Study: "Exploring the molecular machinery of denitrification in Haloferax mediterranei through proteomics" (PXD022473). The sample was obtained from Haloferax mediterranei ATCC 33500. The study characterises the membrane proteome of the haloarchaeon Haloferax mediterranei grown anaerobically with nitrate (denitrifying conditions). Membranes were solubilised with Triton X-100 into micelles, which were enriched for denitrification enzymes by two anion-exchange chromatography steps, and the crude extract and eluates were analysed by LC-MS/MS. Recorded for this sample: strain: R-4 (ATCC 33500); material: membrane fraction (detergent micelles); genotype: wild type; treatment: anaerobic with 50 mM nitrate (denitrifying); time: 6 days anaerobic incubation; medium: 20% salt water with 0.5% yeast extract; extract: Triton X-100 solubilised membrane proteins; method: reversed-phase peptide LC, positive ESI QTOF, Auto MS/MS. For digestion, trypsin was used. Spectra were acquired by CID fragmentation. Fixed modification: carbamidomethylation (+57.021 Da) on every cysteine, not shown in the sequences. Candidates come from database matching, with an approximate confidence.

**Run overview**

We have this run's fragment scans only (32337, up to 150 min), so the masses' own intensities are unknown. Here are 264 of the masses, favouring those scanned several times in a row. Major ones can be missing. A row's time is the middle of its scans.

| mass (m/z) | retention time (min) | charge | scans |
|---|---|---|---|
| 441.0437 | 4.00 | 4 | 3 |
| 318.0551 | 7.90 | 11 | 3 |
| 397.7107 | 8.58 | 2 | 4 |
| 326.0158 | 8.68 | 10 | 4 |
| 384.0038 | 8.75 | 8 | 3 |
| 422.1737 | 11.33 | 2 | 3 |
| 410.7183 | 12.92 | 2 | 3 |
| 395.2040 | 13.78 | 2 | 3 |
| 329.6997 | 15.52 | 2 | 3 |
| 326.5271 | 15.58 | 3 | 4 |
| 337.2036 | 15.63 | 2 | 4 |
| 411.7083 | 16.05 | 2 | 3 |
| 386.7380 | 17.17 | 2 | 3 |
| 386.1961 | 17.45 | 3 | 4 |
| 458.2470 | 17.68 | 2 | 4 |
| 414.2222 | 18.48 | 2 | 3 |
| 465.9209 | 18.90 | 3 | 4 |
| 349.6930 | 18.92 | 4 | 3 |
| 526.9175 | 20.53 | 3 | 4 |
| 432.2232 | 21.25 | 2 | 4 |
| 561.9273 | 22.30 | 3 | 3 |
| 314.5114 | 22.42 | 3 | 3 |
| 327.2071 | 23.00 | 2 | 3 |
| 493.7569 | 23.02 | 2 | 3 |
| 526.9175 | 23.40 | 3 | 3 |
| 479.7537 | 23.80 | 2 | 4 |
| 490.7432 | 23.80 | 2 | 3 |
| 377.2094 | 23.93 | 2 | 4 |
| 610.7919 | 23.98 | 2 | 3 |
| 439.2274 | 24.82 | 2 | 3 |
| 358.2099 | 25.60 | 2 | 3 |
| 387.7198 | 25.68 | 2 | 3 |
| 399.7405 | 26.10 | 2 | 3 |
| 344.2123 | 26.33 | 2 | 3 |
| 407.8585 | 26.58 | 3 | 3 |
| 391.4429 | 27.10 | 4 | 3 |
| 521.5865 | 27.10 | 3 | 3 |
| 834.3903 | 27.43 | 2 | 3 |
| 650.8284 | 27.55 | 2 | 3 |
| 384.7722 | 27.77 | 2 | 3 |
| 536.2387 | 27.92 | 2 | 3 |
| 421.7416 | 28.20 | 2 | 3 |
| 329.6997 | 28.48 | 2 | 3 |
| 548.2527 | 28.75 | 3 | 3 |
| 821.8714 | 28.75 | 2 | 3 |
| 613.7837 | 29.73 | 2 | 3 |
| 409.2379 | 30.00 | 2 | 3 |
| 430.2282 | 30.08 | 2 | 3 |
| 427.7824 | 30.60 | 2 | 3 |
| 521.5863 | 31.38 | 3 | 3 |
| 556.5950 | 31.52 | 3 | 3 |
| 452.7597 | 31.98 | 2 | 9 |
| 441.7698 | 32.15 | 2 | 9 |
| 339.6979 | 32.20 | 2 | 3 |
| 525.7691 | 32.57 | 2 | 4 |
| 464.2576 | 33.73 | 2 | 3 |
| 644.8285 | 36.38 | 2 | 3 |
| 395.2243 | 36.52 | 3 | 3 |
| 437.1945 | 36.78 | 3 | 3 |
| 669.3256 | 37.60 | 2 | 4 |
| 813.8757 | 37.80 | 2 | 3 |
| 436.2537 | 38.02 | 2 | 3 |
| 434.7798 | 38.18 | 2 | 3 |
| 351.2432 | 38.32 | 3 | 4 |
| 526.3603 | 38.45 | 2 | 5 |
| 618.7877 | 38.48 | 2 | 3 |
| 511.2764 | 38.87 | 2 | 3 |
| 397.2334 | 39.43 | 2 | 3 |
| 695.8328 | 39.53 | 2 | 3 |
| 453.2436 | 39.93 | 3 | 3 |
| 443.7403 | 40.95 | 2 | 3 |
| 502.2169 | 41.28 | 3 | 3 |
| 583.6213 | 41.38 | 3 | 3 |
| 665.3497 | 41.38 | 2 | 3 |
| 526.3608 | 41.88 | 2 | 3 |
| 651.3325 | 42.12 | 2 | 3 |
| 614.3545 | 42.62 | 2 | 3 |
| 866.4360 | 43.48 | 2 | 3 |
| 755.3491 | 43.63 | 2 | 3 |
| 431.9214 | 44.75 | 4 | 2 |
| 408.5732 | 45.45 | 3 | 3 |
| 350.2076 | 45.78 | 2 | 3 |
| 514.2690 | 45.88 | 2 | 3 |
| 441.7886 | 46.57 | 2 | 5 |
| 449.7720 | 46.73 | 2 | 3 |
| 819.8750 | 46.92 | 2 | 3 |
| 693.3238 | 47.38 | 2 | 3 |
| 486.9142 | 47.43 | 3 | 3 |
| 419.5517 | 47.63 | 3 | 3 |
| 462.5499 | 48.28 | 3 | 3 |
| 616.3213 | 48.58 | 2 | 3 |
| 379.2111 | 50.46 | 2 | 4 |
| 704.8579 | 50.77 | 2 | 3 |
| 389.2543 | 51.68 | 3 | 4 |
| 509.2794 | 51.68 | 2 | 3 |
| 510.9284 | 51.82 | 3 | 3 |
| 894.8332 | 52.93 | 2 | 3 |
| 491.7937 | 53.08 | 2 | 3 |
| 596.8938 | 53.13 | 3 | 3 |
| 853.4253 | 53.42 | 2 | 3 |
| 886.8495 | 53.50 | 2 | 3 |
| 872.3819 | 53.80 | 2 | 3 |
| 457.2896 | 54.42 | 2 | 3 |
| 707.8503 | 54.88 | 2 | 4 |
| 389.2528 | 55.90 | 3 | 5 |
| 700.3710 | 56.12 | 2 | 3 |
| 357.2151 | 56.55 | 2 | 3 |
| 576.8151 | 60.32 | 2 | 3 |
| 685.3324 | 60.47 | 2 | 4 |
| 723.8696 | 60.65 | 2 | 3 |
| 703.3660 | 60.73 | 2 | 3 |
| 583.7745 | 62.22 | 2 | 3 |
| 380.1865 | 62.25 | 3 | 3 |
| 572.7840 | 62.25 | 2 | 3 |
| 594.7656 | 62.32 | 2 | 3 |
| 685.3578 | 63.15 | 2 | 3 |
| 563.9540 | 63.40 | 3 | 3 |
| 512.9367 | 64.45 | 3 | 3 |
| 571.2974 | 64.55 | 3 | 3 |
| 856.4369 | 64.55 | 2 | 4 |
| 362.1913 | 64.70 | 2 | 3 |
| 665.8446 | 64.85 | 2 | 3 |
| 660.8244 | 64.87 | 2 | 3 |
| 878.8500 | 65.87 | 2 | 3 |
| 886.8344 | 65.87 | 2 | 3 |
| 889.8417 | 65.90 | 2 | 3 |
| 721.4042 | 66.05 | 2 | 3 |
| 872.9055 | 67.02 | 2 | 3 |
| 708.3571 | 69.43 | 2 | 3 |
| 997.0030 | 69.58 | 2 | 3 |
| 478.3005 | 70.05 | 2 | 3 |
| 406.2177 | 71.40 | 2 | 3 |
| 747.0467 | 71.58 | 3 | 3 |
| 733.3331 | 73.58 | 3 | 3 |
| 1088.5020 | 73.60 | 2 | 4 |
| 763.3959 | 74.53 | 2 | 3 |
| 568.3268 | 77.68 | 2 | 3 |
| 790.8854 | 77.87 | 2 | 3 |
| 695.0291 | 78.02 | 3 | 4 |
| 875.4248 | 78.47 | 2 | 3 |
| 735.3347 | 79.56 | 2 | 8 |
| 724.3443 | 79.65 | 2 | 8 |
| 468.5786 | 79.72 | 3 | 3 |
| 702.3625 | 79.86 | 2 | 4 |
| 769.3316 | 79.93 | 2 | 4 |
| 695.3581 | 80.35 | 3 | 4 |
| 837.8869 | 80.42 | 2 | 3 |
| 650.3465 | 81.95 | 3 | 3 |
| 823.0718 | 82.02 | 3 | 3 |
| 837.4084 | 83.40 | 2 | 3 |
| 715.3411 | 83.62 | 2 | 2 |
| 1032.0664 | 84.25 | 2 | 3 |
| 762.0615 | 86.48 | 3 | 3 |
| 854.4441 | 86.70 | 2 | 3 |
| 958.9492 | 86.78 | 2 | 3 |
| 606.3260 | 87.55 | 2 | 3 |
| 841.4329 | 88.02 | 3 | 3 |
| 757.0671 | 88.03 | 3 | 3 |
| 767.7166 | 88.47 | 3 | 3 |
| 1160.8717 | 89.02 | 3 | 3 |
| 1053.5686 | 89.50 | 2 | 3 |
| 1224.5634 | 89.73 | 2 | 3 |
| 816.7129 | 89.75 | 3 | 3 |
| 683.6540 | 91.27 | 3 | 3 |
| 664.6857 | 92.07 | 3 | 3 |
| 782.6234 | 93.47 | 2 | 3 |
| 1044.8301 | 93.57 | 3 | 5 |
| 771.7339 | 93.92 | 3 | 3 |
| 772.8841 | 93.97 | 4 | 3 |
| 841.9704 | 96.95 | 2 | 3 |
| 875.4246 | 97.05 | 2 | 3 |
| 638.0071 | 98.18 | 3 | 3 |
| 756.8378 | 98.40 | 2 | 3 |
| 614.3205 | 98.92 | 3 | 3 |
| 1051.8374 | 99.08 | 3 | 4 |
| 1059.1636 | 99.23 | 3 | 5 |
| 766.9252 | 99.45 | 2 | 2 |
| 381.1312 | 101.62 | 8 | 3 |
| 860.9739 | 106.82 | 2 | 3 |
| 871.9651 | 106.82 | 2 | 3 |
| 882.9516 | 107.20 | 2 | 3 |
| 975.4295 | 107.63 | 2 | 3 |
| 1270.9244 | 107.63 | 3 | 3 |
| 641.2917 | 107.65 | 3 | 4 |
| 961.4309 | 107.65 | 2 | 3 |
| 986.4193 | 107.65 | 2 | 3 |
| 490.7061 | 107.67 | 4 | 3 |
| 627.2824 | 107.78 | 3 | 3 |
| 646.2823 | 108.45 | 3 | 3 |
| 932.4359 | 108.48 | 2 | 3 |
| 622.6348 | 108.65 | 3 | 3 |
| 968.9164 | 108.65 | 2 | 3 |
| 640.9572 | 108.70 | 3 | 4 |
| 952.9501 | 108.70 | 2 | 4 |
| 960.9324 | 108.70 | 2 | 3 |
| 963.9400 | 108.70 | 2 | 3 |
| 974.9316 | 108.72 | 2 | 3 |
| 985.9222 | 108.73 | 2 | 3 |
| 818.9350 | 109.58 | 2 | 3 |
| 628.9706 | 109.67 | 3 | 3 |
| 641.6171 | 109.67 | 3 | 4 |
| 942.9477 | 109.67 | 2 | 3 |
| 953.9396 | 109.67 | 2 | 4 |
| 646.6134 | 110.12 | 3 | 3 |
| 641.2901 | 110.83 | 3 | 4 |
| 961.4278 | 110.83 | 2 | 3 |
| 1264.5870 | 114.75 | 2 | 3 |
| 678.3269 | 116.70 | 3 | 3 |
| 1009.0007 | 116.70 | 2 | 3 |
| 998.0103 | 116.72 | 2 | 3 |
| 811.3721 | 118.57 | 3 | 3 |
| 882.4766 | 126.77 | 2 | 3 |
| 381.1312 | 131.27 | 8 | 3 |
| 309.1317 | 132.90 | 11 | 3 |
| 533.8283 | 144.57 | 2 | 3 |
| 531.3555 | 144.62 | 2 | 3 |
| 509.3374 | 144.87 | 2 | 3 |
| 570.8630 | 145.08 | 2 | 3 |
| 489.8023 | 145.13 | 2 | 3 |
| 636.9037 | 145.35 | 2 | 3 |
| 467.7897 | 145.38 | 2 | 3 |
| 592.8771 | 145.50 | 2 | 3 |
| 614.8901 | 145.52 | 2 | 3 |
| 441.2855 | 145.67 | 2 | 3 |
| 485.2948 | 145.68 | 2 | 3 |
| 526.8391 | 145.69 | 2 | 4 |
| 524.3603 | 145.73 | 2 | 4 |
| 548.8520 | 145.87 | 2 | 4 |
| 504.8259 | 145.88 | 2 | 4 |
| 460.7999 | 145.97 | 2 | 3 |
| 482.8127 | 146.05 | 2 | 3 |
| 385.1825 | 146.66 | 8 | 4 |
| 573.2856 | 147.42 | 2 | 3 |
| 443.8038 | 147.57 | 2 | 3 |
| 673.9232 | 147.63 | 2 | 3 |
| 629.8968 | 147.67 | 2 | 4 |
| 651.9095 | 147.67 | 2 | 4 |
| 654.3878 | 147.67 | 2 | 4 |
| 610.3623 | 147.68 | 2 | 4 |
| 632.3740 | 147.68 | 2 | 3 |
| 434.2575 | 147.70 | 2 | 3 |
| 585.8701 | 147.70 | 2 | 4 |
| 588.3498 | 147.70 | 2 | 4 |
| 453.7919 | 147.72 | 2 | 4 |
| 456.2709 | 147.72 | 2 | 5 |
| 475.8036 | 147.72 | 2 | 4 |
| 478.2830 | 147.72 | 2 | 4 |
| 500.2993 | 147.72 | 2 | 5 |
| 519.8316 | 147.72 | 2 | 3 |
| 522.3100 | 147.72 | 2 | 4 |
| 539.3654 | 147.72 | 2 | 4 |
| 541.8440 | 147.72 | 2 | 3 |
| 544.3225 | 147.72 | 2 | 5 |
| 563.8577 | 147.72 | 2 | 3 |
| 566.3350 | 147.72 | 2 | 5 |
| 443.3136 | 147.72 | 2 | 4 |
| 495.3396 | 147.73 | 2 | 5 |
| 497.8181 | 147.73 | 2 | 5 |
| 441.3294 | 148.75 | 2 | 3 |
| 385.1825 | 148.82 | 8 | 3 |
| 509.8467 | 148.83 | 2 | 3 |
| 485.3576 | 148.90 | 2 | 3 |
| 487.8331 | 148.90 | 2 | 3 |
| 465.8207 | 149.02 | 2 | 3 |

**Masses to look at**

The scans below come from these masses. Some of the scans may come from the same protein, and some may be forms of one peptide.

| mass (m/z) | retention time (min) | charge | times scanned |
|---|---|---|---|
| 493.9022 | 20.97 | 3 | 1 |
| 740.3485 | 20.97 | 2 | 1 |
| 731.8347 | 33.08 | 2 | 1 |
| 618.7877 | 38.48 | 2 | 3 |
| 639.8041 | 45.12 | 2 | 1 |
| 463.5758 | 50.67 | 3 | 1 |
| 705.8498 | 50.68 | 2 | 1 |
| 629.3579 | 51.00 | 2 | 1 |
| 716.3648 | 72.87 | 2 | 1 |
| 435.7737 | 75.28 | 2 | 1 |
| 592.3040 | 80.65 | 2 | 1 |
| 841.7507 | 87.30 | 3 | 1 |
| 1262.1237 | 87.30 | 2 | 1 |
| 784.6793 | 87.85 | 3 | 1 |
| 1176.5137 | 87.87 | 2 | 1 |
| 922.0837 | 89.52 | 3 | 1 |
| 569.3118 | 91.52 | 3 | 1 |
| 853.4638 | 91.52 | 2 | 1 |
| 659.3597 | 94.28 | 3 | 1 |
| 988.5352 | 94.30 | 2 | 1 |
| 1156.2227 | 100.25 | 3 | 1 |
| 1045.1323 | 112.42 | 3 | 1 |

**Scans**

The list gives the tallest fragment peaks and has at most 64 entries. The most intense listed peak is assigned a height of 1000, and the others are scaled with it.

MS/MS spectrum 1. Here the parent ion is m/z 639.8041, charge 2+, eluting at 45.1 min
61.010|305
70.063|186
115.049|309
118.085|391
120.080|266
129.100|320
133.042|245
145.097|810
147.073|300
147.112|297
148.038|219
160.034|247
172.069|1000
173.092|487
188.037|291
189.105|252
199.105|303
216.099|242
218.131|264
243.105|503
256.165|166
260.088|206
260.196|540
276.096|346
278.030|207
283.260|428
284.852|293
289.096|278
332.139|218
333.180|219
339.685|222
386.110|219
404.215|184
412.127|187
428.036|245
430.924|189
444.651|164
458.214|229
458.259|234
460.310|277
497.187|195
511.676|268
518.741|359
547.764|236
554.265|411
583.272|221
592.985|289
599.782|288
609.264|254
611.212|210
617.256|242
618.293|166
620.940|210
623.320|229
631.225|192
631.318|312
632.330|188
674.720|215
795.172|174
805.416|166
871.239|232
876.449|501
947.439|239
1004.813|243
Candidate: [+43.0058]-AGACANCASILK
Probability: 0.80
Other possibilities: none in contention
Peak identities: 115.049 = b1 | 129.100 = y1-H2O | 133.042 = imm(C(cam)) | 147.112 = y1 | 172.069 = b2 | 243.105 = b3 | 260.196 = y2 | 289.096 = int GAC | 460.310 = y4 | 518.741 = y9^2+ | 554.265 = y10^2+ | 805.416 = y7 | 876.449 = y8

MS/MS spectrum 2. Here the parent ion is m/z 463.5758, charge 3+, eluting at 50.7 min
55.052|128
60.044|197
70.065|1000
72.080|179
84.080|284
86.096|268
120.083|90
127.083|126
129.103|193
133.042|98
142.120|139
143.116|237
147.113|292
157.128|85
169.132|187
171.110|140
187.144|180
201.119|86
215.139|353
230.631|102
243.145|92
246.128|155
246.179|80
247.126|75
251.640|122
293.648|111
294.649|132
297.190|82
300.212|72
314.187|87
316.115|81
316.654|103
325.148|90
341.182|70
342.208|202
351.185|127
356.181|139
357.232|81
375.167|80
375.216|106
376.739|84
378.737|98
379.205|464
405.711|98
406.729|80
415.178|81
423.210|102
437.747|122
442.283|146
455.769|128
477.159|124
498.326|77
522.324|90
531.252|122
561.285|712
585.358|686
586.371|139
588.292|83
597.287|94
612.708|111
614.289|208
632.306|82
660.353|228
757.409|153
Candidate: LTCIGSPVADEVK
Probability: 0.99
Other possibilities: none in contention
Peak identities: 60.044 = imm(S) | 70.065 = imm(P) | 72.080 = imm(V) | 84.080 = imm(K-NH3) | 86.096 = imm(L/I) | 129.103 = y1-H2O | 133.042 = imm(C(cam)) | 147.113 = y1 | 187.144 = a2 | 215.139 = b2 | 246.179 = y2 | 316.115 = int ADE | 341.182 = int GSPV | 375.167 = b3 | 379.205 = y7^2+ | 415.178 = int VADE | 561.285 = y5 | 614.289 = b6-H2O | 632.306 = b6 | 660.353 = y6 | 757.409 = y7

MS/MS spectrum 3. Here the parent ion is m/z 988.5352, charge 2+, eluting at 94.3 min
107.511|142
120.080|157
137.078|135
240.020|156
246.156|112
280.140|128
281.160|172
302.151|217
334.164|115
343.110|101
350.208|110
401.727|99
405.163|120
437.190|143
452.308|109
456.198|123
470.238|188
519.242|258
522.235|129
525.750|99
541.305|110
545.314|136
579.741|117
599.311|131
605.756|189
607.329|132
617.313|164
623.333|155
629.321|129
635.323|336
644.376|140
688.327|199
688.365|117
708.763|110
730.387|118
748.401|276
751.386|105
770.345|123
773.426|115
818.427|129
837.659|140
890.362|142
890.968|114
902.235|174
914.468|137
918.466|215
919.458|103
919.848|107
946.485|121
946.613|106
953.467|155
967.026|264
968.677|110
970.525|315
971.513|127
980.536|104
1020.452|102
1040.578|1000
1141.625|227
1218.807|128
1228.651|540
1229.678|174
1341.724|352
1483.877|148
Candidate: LGMFSVISTPAVEVAGK[+43.0058]AR
Probability: 0.90
Other possibilities: none in contention
Peak identities: 120.080 = imm(F) | 246.156 = y2 | 302.151 = b3 | 545.314 = y5 | 617.313 = b6-H2O | 635.323 = b6 | 644.376 = y6 | 730.387 = b7-H2O | 748.401 = b7 | 773.426 = y7 | 918.466 = b9-H2O | 1040.578 = y10 | 1141.625 = y11 | 1228.651 = y12 | 1341.724 = y13

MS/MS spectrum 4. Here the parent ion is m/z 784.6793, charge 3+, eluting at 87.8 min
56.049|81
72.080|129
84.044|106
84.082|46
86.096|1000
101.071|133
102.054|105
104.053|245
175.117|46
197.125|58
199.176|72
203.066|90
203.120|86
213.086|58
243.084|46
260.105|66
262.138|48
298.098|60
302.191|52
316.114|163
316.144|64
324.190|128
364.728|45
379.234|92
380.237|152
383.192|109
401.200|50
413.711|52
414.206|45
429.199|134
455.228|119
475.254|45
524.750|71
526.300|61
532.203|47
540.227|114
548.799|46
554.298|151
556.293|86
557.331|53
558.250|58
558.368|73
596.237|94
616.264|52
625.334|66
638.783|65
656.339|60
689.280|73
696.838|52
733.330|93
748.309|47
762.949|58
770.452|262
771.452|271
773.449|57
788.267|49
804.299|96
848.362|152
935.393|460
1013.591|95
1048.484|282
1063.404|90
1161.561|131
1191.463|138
Candidate: EGEIEMDMQQILSDEEVNDK
Probability: 0.99
Other possibilities: none in contention
Peak identities: 72.080 = imm(V) | 84.044 = imm(E-H2O) | 84.082 = imm(K-NH3) | 86.096 = imm(L/I) | 101.071 = imm(Q) | 102.054 = a1 | 104.053 = imm(M) | 203.066 = int SD | 260.105 = int MQ | 262.138 = y2 | 298.098 = b3-H2O | 316.114 = b3 | 401.200 = a4 | 429.199 = b4 | 475.254 = y4 | 524.750 = y9^2+ | 540.227 = b5-H2O | 558.250 = b5 | 689.280 = b6 | 733.330 = y6 | 804.299 = b7 | 848.362 = y7 | 935.393 = y8 | 1048.484 = y9 | 1063.404 = b9 | 1161.561 = y10 | 1191.463 = b10

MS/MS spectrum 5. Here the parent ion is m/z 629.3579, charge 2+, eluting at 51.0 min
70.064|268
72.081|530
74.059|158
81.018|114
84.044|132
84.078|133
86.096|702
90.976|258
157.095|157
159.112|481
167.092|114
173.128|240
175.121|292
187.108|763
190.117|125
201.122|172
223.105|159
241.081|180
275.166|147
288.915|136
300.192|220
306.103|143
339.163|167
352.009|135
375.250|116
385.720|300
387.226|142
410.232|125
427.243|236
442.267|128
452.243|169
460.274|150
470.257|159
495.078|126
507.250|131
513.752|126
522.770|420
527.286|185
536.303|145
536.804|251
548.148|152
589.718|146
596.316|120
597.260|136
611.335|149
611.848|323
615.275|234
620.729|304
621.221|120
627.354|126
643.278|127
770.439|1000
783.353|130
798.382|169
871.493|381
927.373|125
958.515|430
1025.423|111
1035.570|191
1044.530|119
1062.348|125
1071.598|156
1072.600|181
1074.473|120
Candidate: SVISTPAVEVAGK
Probability: 0.55
Other possibilities: none in contention
Peak identities: 70.064 = imm(P) | 72.081 = imm(V) | 74.059 = imm(T) | 84.044 = imm(E-H2O) | 86.096 = imm(L/I) | 159.112 = a2 | 173.128 = int IS-CO | 187.108 = b2 | 201.122 = int IS | 275.166 = y3 | 300.192 = b3 | 385.720 = y8^2+ | 387.226 = b4 | 427.243 = y9-H2O^2+ | 470.257 = b5-H2O | 536.303 = y11^2+ | 770.439 = y8 | 871.493 = y9 | 958.515 = y10 | 1071.598 = y11 | 1072.600 = y11 M+1

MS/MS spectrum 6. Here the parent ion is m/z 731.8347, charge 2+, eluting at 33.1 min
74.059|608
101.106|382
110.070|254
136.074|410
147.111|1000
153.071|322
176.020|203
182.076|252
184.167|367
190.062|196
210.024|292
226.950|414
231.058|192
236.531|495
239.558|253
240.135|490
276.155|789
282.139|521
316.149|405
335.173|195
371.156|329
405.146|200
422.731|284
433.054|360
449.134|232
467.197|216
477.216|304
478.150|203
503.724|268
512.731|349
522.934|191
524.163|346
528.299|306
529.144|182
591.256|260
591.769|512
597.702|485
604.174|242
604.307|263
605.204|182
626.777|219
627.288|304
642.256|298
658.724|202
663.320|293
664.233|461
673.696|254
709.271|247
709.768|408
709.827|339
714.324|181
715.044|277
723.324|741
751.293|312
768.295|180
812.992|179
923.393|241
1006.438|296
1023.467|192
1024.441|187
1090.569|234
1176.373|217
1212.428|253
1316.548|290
Candidate: [-17.0265]-QVAASNHMTTYEK
Probability: 0.99
Other possibilities: none in contention
Peak identities: 74.059 = imm(T) | 101.106 = imm(K) | 110.070 = imm(H) | 136.074 = imm(Y) | 147.111 = y1 | 276.155 = y2 | 282.139 = b3 | 335.173 = b4-H2O | 503.724 = b10-H2O^2+ | 512.731 = b10^2+ | 591.256 = y10^2+ | 626.777 = y11^2+ | 723.324 = parent-NH3^2+ | 923.393 = b9 | 1006.438 = b10-H2O | 1024.441 = b10 | 1316.548 = b12

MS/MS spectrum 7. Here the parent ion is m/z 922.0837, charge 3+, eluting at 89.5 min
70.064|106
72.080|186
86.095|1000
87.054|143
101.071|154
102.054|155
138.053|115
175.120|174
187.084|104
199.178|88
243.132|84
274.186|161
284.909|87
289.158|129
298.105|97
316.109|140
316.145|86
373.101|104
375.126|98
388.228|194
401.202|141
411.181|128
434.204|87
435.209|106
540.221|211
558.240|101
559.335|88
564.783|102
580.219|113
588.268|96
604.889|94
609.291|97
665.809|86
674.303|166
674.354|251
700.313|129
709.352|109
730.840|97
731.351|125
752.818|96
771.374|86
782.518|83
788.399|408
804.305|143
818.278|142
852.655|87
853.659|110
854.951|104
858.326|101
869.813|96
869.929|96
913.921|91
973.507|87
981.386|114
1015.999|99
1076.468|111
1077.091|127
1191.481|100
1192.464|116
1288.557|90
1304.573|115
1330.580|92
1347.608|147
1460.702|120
Compared with scan 4, the neutral mass is about 412.21 Da heavier. The peaks in common include scan 4's b3, b5, b7 and b10. Shifted by that mass, divided by the ion's charge: scan 4's y2 to 674.354 (y5 here), y8 to 1347.608 (y11 here), y9 to 1460.702 (y12 here), y9^2+ to 730.840 (y12^2+ here).
Candidate: EGEIEMDMQQILSDEEVNDK[+43.0058]NVR
Probability: 0.90
Other possibilities: none in contention
Peak identities: 72.080 = imm(V) | 86.095 = imm(L/I) | 87.054 = imm(N) | 101.071 = imm(Q) | 102.054 = a1 | 175.120 = y1 | 243.132 = int EI | 274.186 = y2 | 298.105 = b3-H2O | 316.109 = b3 | 388.228 = y3 | 411.181 = b4-H2O | 540.221 = b5-H2O | 558.240 = b5 | 559.335 = y4 | 665.809 = y11-NH3^2+ | 674.303 = y11^2+ | 674.354 = y5 | 730.840 = y12^2+ | 771.374 = y6-NH3 | 788.399 = y6 | 804.305 = b7 | 1191.481 = b10 | 1304.573 = b11 | 1330.580 = y11-NH3 | 1347.608 = y11 | 1460.702 = y12

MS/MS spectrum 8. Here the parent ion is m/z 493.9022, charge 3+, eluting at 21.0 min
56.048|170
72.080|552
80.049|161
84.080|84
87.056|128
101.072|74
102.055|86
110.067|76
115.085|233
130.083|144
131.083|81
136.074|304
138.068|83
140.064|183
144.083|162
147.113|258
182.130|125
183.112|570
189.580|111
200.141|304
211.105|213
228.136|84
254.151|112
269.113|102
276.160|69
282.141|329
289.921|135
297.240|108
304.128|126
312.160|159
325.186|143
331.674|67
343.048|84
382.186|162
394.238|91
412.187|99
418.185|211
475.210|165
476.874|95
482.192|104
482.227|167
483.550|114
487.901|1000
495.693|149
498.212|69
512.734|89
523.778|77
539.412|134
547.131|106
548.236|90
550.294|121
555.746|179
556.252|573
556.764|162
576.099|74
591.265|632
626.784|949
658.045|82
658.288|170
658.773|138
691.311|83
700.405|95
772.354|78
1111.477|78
Relative to scan 6, this peptide measures about 17.03 Da heavier. Shared peaks include scan 6's y1, y2, y10^2+ and y11^2+.
Candidate: QVAASNHMTTYEK
Probability: 0.99
Other possibilities: none in contention
Peak identities: 72.080 = imm(V) | 84.080 = imm(K-NH3) | 87.056 = imm(N) | 101.072 = a1 | 102.055 = imm(E) | 136.074 = imm(Y) | 147.113 = y1 | 200.141 = a2 | 211.105 = b2-NH3 | 228.136 = b2 | 276.160 = y2 | 282.141 = b3-NH3 | 312.160 = y5-H2O^2+ | 487.901 = parent-H2O^3+ | 512.734 = b10-NH3^2+ | 555.746 = y9^2+ | 591.265 = y10^2+ | 626.784 = y11^2+ | 658.288 = b12-H2O^2+ | 658.773 = b12-NH3^2+ | 691.311 = b7-NH3 | 772.354 = y6

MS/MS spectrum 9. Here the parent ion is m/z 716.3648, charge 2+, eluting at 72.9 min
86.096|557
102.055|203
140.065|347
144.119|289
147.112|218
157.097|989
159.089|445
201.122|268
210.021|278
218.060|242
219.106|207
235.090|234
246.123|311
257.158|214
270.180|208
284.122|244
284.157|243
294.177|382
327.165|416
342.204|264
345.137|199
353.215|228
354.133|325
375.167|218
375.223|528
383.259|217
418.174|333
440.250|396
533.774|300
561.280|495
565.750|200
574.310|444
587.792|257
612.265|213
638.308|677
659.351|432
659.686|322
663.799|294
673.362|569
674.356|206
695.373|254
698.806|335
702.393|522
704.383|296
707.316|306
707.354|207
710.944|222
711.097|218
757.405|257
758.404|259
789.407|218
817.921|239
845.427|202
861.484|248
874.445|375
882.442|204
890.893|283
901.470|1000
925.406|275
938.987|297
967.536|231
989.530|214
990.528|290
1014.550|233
Against scan 2, this peptide measures about 43.01 Da heavier. Recurring here: that scan's y1, y5 and y7. Shifted by that mass: that scan's b3 to 418.174.
Candidate: [+43.0058]-LTCIGSPVADEVK
Probability: 0.85
Other possibilities: none in contention
Peak identities: 86.096 = imm(L/I) | 102.055 = imm(E) | 147.112 = y1 | 157.097 = b1 | 375.167 = int TCI | 375.223 = y3 | 418.174 = b3 | 561.280 = y5 | 587.792 = y11^2+ | 638.308 = y12^2+ | 707.354 = parent-H2O^2+ | 757.405 = y7 | 901.470 = y9 | 1014.550 = y10

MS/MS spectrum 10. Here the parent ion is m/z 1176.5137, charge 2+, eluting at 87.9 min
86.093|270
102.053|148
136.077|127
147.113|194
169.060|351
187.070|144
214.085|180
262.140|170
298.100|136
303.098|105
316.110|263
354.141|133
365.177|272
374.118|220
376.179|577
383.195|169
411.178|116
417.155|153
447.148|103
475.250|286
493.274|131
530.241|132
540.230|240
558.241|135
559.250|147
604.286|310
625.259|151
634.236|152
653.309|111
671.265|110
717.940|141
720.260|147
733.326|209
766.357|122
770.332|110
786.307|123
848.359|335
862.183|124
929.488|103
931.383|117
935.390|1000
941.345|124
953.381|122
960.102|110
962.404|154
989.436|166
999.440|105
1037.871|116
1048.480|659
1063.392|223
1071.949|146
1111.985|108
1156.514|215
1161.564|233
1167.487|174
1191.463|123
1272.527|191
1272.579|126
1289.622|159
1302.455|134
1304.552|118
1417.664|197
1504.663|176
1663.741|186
Same neutral mass as scan 4, in a different charge state and at about the same time. Recurring here: scan 4's b10, y2, y4, y6, y7, y8, y9 and y10.
Candidate: EGEIEMDMQQILSDEEVNDK
Probability: 0.99
Other possibilities: none in contention
Peak identities: 102.053 = a1 | 147.113 = y1 | 169.060 = b2-H2O | 187.070 = b2 | 262.140 = y2 | 298.100 = b3-H2O | 316.110 = b3 | 374.118 = int DEE | 376.179 = y3 | 475.250 = y4 | 530.241 = a5 | 540.230 = b5-H2O | 558.241 = b5 | 604.286 = y5 | 671.265 = b6-H2O | 733.326 = y6 | 766.357 = y13-NH3^2+ | 786.307 = b7-H2O | 848.359 = y7 | 935.390 = y8 | 962.404 = y16^2+ | 1048.480 = y9 | 1063.392 = b9 | 1111.985 = y19^2+ | 1161.564 = y10 | 1167.487 = parent-H2O^2+ | 1191.463 = b10 | 1272.579 = y11-NH3 | 1289.622 = y11 | 1304.552 = b11 | 1417.664 = y12 | 1504.663 = b13 | 1663.741 = y14

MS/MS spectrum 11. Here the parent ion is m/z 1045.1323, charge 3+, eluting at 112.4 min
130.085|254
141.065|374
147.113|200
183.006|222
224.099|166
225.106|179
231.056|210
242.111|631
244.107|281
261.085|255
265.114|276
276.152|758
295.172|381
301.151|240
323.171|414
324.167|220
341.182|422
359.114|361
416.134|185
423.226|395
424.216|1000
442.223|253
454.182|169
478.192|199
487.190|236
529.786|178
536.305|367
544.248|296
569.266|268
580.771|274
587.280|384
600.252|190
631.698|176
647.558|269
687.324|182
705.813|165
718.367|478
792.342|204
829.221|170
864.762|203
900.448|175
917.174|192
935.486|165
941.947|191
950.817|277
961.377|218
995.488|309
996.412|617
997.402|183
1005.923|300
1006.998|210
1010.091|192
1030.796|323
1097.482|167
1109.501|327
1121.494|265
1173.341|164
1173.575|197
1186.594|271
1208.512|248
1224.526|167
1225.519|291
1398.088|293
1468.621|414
Candidate: [+43.0058]-PTVTYLNYEALDDQGWDLDDDDLFEK
Probability: 0.90
Other possibilities: none in contention
Peak identities: 130.085 = y1-NH3 | 141.065 = b1 | 147.113 = y1 | 224.099 = b2-H2O | 242.111 = b2 | 244.107 = int GW | 276.152 = y2 | 323.171 = b3-H2O | 341.182 = b3 | 423.226 = y3 | 424.216 = b4-H2O | 442.223 = b4 | 478.192 = int NYEA | 487.190 = int DQGW | 536.305 = y4 | 587.280 = b5-H2O | 705.813 = y11^2+ | 718.367 = b6 | 995.488 = b8 | 996.412 = y8 | 1109.501 = y9 | 1208.512 = y20^2+ | 1224.526 = y10

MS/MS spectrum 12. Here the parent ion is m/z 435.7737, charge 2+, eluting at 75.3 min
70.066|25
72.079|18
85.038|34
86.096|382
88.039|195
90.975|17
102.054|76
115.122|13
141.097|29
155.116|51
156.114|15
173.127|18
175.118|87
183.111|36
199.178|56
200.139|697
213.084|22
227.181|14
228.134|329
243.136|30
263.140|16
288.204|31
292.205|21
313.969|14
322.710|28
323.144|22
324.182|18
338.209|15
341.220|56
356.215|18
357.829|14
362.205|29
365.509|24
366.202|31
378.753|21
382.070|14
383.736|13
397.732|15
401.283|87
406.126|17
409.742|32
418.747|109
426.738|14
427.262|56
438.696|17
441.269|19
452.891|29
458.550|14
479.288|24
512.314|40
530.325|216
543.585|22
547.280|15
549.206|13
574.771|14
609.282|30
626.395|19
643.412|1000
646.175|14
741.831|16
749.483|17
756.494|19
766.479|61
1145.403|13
Candidate: NILELIR
Probability: 0.95
Other possibilities: none in contention
Peak identities: 86.096 = imm(L/I) | 102.054 = imm(E) | 175.118 = y1 | 200.139 = a2 | 228.134 = b2 | 288.204 = y2 | 338.209 = int ILE-H2O | 341.220 = b3 | 356.215 = int ILE | 378.753 = y6^2+ | 401.283 = y3 | 427.262 = parent-NH3^2+ | 512.314 = y4-H2O | 530.325 = y4 | 626.395 = y5-NH3 | 643.412 = y5 | 756.494 = y6

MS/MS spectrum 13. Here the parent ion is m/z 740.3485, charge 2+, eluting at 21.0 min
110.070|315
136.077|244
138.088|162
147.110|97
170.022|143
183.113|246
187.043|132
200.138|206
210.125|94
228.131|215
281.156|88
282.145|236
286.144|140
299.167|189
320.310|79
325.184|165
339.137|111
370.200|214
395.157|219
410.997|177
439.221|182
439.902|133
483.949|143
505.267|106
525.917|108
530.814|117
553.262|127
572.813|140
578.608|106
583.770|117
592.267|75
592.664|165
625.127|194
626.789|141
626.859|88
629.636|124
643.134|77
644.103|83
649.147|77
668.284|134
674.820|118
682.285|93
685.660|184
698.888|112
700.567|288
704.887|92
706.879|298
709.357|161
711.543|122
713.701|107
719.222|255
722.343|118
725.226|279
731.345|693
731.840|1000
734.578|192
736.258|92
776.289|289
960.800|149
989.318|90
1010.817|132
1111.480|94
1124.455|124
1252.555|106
The same neutral mass as scan 8, in a different charge state and at about the same time. Shared peaks include that scan's b2, y1 and y11^2+.
Candidate: QVAASNHMTTYEK
Probability: 0.90
Other possibilities: none in contention
Peak identities: 110.070 = imm(H) | 136.077 = imm(Y) | 147.110 = y1 | 200.138 = a2 | 210.125 = b2-H2O | 228.131 = b2 | 281.156 = b3-H2O | 282.145 = b3-NH3 | 299.167 = b3 | 339.137 = int SNH | 370.200 = b4 | 439.221 = y3 | 553.262 = b6-H2O | 626.789 = y11^2+ | 731.345 = parent-H2O^2+ | 731.840 = parent-NH3^2+ | 1252.555 = y11

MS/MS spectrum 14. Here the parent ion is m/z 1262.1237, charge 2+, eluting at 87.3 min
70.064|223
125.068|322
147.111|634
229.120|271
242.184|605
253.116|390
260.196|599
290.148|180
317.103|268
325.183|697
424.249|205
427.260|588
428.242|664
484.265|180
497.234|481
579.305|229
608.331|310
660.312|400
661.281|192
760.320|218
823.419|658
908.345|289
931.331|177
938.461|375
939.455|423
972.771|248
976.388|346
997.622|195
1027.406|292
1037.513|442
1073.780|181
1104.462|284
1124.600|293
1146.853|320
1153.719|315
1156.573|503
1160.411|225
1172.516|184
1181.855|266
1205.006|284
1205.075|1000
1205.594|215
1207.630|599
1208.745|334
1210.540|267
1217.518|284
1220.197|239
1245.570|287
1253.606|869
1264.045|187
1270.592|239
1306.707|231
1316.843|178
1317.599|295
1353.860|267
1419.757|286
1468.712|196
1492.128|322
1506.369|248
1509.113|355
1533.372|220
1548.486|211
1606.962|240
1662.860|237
Candidate: NPIGDYSNDQLVGLVDSQYQGLK
Probability: 0.99
Other possibilities: none in contention
Peak identities: 70.064 = imm(P) | 147.111 = y1 | 242.184 = y2-H2O | 260.196 = y2 | 325.183 = b3 | 428.242 = y4-NH3 | 497.234 = b5 | 608.331 = y5 | 823.419 = y7 | 938.461 = y8 | 939.455 = y8 M+1 | 976.388 = b9 | 1037.513 = y9 | 1104.462 = b10 | 1156.573 = y21^2+ | 1205.075 = y22^2+ | 1207.630 = y11 | 1217.518 = b11 | 1253.606 = parent-NH3^2+ | 1306.707 = y12 | 1419.757 = y13 | 1468.712 = b14-H2O | 1662.860 = y15

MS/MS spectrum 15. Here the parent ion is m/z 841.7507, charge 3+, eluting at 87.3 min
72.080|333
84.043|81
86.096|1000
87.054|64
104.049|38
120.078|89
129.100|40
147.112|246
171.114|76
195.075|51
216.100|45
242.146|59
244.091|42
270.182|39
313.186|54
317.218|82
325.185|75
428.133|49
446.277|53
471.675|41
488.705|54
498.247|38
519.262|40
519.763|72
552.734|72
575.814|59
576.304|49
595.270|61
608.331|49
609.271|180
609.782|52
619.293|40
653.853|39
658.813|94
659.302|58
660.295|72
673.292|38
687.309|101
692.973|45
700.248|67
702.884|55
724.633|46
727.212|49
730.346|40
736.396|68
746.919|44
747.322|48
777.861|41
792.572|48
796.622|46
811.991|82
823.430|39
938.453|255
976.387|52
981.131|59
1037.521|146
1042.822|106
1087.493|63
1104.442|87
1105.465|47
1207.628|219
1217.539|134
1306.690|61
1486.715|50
Same neutral mass as scan 14, at another charge and at about the same time. The peaks in common include scan 14's b11, y1, y5, y7, y8, y9, y11 and y12.
Candidate: NPIGDYSNDQLVGLVDSQYQGLK
Probability: 0.98
Other possibilities: none in contention
Peak identities: 72.080 = imm(V) | 84.043 = imm(Q-NH3) | 86.096 = imm(L/I) | 87.054 = a1 | 129.100 = y1-H2O | 147.112 = y1 | 171.114 = int IG | 195.075 = b2-NH3 | 244.091 = int DQ | 270.182 = int LVG | 317.218 = y3 | 325.185 = b3 | 519.262 = y9^2+ | 575.814 = y10^2+ | 608.331 = y5 | 653.853 = y12^2+ | 660.295 = b6 | 736.396 = y6 | 747.322 = b7 | 823.430 = y7 | 938.453 = y8 | 976.387 = b9 | 1037.521 = y9 | 1104.442 = b10 | 1207.628 = y11 | 1217.539 = b11 | 1306.690 = y12 | 1486.715 = b14

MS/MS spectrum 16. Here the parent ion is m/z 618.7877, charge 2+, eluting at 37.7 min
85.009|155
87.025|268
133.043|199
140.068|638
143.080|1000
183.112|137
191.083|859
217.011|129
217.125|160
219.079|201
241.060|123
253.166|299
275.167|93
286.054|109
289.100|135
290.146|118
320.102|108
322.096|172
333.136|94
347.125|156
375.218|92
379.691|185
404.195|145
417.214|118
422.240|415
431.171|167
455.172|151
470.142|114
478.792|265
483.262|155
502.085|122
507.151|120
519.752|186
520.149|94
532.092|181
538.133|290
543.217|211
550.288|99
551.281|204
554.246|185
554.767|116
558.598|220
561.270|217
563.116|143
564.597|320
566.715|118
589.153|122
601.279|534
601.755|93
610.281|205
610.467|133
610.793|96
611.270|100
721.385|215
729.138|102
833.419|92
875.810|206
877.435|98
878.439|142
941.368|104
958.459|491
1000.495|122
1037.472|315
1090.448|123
Candidate: AGACAN[+0.9840]CASILK
Probability: 0.30
Other possibilities: none in contention
Peak identities: 133.043 = imm(C(cam)) | 431.171 = b5 | 554.767 = y10^2+ | 610.281 = parent-NH3^2+ | 877.435 = y8 | 1037.472 = y9 | 1090.448 = b11

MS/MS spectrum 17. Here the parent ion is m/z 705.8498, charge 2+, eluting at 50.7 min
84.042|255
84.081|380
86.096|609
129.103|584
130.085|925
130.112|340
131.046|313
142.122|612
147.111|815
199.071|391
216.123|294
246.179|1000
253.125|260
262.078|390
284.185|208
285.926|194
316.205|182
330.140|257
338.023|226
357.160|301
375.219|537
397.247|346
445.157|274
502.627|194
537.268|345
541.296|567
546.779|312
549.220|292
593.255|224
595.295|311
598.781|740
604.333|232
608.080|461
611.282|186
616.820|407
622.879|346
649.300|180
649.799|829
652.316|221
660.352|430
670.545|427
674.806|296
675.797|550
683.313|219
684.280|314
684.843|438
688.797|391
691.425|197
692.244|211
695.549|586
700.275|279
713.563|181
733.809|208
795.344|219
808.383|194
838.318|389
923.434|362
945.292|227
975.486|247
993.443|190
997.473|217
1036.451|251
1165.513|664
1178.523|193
Candidate: LTCIGSPVADEVK with a sodium ion in place of a proton (+21.982 Da) (unlocalised)
Probability: 0.90
Other possibilities: none in contention
Peak identities: 84.042 = imm(E-H2O) | 84.081 = imm(K-NH3) | 86.096 = imm(L/I) | 130.085 = y1-NH3 | 147.111 = y1 | 246.179 = y2 | 357.160 = b3-H2O | 375.219 = y3 | 598.781 = y11^2+ | 649.300 = y12^2+ | 923.434 = y9 | 1036.451 = b10 | 1165.513 = b11 | 1178.523 = y11-H2O

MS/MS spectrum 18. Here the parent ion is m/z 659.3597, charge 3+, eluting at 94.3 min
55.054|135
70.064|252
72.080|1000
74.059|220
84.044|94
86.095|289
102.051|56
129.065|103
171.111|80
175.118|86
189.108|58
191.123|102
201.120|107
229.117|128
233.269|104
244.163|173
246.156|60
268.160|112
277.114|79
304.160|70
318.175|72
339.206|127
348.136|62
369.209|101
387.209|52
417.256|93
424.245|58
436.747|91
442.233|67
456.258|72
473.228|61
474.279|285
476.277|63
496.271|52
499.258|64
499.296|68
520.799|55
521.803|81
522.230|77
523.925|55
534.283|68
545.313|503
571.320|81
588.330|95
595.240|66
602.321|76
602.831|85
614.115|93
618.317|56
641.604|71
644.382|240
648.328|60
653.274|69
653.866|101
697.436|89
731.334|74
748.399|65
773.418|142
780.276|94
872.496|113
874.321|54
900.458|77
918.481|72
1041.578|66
The same neutral mass as scan 3, at another charge and at about the same time. The peaks in common include scan 3's b7, y2, y5, y6 and y7.
Candidate: LGMFSVISTPAVEVAGK[+43.0058]AR
Probability: 0.90
Other possibilities: none in contention
Peak identities: 70.064 = imm(P) | 72.080 = imm(V) | 74.059 = imm(T) | 84.044 = imm(E-H2O) | 86.095 = imm(L/I) | 129.065 = int AG | 171.111 = b2 | 175.118 = y1 | 229.117 = int VE | 246.156 = y2 | 369.209 = int TPAV | 417.256 = y3 | 436.747 = y8^2+ | 474.279 = y4 | 520.799 = y10^2+ | 545.313 = y5 | 571.320 = y11^2+ | 644.382 = y6 | 748.399 = b7 | 773.418 = y7 | 872.496 = y8 | 918.481 = b9-H2O

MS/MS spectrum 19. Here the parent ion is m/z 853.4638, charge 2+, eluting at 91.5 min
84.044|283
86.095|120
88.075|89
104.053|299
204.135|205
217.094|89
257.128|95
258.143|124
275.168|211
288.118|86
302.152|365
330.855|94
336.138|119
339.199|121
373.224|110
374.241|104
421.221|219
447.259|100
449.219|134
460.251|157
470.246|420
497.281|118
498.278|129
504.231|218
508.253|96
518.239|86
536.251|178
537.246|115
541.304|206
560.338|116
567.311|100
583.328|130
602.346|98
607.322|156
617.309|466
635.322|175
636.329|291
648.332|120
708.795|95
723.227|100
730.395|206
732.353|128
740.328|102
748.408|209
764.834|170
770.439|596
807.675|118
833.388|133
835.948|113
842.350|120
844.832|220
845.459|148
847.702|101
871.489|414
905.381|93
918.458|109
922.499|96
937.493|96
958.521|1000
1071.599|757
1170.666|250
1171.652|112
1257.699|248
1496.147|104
Against scan 3, the neutral mass is about 270.14 Da lighter. Recurring here: that scan's b3, b6 and b7. Shifted by that mass: that scan's y5 to 275.168 (y3 here), y6 to 374.241 (y4 here), y10 to 770.439 (y8 here), y11 to 871.489 (y9 here), y12 to 958.521 (y10 here).
Candidate: LGMFSVISTPAVEVAGK
Probability: 0.99
Other possibilities: none in contention
Peak identities: 84.044 = imm(E-H2O) | 86.095 = imm(L/I) | 104.053 = imm(M) | 204.135 = y2 | 258.143 = y3-NH3 | 275.168 = y3 | 302.152 = b3 | 336.138 = int GMF | 374.241 = y4 | 447.259 = int FSVI | 449.219 = b4 | 518.239 = b5-H2O | 536.251 = b5 | 567.311 = int PAVEVA | 602.346 = y6 | 607.322 = a6 | 617.309 = b6-H2O | 635.322 = b6 | 730.395 = b7-H2O | 748.408 = b7 | 770.439 = y8 | 871.489 = y9 | 918.458 = b9-H2O | 958.521 = y10 | 1071.599 = y11 | 1170.666 = y12 | 1257.699 = y13

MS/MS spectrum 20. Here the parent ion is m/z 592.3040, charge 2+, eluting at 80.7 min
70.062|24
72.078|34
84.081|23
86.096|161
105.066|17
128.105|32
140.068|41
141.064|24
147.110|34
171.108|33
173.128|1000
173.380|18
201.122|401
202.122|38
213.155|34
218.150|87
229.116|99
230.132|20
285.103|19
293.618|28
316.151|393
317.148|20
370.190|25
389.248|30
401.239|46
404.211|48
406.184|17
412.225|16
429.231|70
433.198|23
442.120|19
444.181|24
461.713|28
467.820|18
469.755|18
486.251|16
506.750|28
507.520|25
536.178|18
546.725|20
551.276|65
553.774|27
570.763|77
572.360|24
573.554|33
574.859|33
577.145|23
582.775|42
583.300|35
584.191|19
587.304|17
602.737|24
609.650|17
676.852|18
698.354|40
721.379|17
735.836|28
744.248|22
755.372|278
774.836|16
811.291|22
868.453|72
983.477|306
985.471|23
Candidate: SIDLGFFGEAK
Probability: 0.99
Other possibilities: none in contention
Peak identities: 84.081 = imm(K-NH3) | 86.096 = imm(L/I) | 147.110 = y1 | 173.128 = a2 | 201.122 = b2 | 218.150 = y2 | 229.116 = int ID | 316.151 = b3 | 401.239 = a4 | 404.211 = y4 | 429.231 = b4 | 486.251 = b5 | 551.276 = y5 | 583.300 = parent-H2O^2+ | 698.354 = y6 | 755.372 = y7 | 868.453 = y8 | 983.477 = y9

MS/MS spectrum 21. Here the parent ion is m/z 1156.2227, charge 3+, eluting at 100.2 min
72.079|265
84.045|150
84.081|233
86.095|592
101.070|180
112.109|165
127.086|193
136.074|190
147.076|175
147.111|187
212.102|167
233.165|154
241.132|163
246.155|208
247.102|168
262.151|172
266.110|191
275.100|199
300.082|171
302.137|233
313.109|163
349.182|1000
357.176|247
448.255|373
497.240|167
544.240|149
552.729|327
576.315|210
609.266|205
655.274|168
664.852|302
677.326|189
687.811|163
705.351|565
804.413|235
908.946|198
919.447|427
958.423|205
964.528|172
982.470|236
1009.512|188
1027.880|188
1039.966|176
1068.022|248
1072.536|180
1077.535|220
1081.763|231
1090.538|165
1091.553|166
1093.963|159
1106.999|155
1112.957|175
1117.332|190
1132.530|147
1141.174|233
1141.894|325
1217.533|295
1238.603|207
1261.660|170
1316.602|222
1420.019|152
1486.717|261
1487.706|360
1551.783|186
Candidate: NPIGDYSNDQLVGLVDSQYQGLK[+43.0058]DVEQVSSR
Probability: 0.40
Other possibilities: none in contention
Peak identities: 72.079 = imm(V) | 84.045 = imm(E-H2O) | 86.095 = imm(L/I) | 101.070 = imm(Q) | 136.074 = imm(Y) | 212.102 = b2 | 262.151 = y2 | 302.137 = int VDS | 349.182 = y3 | 357.176 = int DQL | 448.255 = y4 | 497.240 = b5 | 576.315 = y5 | 705.351 = y6 | 804.413 = y7 | 919.447 = y8 | 982.470 = y17-NH3^2+ | 1072.536 = y9-H2O | 1090.538 = y9 | 1217.533 = b11 | 1316.602 = b12 | 1486.717 = b14 | 1551.783 = y13

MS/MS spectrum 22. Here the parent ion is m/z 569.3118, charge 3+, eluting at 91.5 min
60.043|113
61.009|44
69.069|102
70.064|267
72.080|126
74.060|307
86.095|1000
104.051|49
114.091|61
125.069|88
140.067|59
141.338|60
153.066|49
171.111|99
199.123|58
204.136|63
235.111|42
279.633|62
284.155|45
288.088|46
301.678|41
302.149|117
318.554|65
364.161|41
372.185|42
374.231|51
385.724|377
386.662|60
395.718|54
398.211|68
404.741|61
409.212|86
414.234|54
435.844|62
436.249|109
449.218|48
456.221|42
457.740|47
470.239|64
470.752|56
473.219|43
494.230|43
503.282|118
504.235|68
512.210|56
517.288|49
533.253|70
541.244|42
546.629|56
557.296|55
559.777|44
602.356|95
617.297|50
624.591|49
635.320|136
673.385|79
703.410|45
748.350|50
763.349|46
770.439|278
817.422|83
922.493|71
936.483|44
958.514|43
Same neutral mass as scan 19, in a different charge state and at about the same time. Shared peaks include scan 19's b3, b4, b6, y2, y6, y8 and y10.
Candidate: LGMFSVISTPAVEVAGK
Probability: 0.99
Other possibilities: none in contention
Peak identities: 60.043 = imm(S) | 70.064 = imm(P) | 72.080 = imm(V) | 74.060 = y1^2+ | 86.095 = imm(L/I) | 104.051 = imm(M) | 171.111 = b2 | 204.136 = y2 | 301.678 = y6^2+ | 302.149 = b3 | 385.724 = y8^2+ | 436.249 = y9^2+ | 449.218 = b4 | 470.752 = y10-H2O^2+ | 503.282 = y5 | 602.356 = y6 | 635.320 = b6 | 673.385 = y7 | 770.439 = y8 | 817.422 = b8-H2O | 936.483 = b9 | 958.514 = y10

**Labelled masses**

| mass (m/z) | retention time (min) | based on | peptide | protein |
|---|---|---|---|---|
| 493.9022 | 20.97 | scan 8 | QVAASNHMTTYEK | Lipoprotein (I3R5G1) |
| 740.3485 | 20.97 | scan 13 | QVAASNHMTTYEK | Lipoprotein (I3R5G1) |
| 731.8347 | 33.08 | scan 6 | [-17.0265]-QVAASNHMTTYEK | Lipoprotein (I3R5G1) |
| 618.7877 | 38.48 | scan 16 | AGACAN[+0.9840]CASILK (only a guess) | fdx, if the peptide is right |
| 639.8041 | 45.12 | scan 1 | [+43.0058]-AGACANCASILK (uncertain) | fdx, if the peptide is right |
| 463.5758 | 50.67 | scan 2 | LTCIGSPVADEVK | fdx |
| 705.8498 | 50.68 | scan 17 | LTCIGSPVADEVK, carrying a sodium ion in place of a proton (+21.982 Da) at an undetermined site | fdx |
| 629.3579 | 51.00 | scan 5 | SVISTPAVEVAGK (uncertain) | Lipoprotein (I3R5G1), if the peptide is right |
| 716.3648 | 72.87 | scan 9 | [+43.0058]-LTCIGSPVADEVK | fdx |
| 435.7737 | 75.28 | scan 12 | NILELIR | Lipoprotein (I3R5G1) |
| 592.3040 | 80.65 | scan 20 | SIDLGFFGEAK | Lipoprotein (I3R5G1) |
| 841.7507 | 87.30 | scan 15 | NPIGDYSNDQLVGLVDSQYQGLK | Lipoprotein (I3R5G1) |
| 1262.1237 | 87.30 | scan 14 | NPIGDYSNDQLVGLVDSQYQGLK | Lipoprotein (I3R5G1) |
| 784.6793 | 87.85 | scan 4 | EGEIEMDMQQILSDEEVNDK | fdx |
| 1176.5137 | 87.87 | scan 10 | EGEIEMDMQQILSDEEVNDK | fdx |
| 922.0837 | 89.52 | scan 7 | EGEIEMDMQQILSDEEVNDK[+43.0058]NVR | fdx |
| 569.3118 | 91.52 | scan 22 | LGMFSVISTPAVEVAGK | Lipoprotein (I3R5G1) |
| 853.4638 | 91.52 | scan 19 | LGMFSVISTPAVEVAGK | Lipoprotein (I3R5G1) |
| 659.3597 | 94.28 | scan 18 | LGMFSVISTPAVEVAGK[+43.0058]AR | Lipoprotein (I3R5G1) |
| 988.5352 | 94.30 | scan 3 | LGMFSVISTPAVEVAGK[+43.0058]AR | Lipoprotein (I3R5G1) |
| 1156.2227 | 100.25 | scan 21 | NPIGDYSNDQLVGLVDSQYQGLK[+43.0058]DVEQVSSR (only a guess) | Lipoprotein (I3R5G1), if the peptide is right |
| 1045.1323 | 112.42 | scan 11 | [+43.0058]-PTVTYLNYEALDDQGWDLDDDDLFEK | fdx |

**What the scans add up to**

- Scans 2, 4, 7, 9, 10, 11 and 17: 4 peptides of (2Fe-2S)-binding protein (fdx, I3R8W4). These scans cover residues 2-27 and 78-113 of its 129 residues. Scans 1 and 16 may belong here too.
- Scans 3, 6, 8, 12, 13, 14, 15, 18, 19, 20 and 22: 6 peptides of Lipoprotein (HFX_1766, I3R5G1). These scans cover residues 72-137 and 202-208 of its 216 residues. Scans 5 and 21 may belong here too.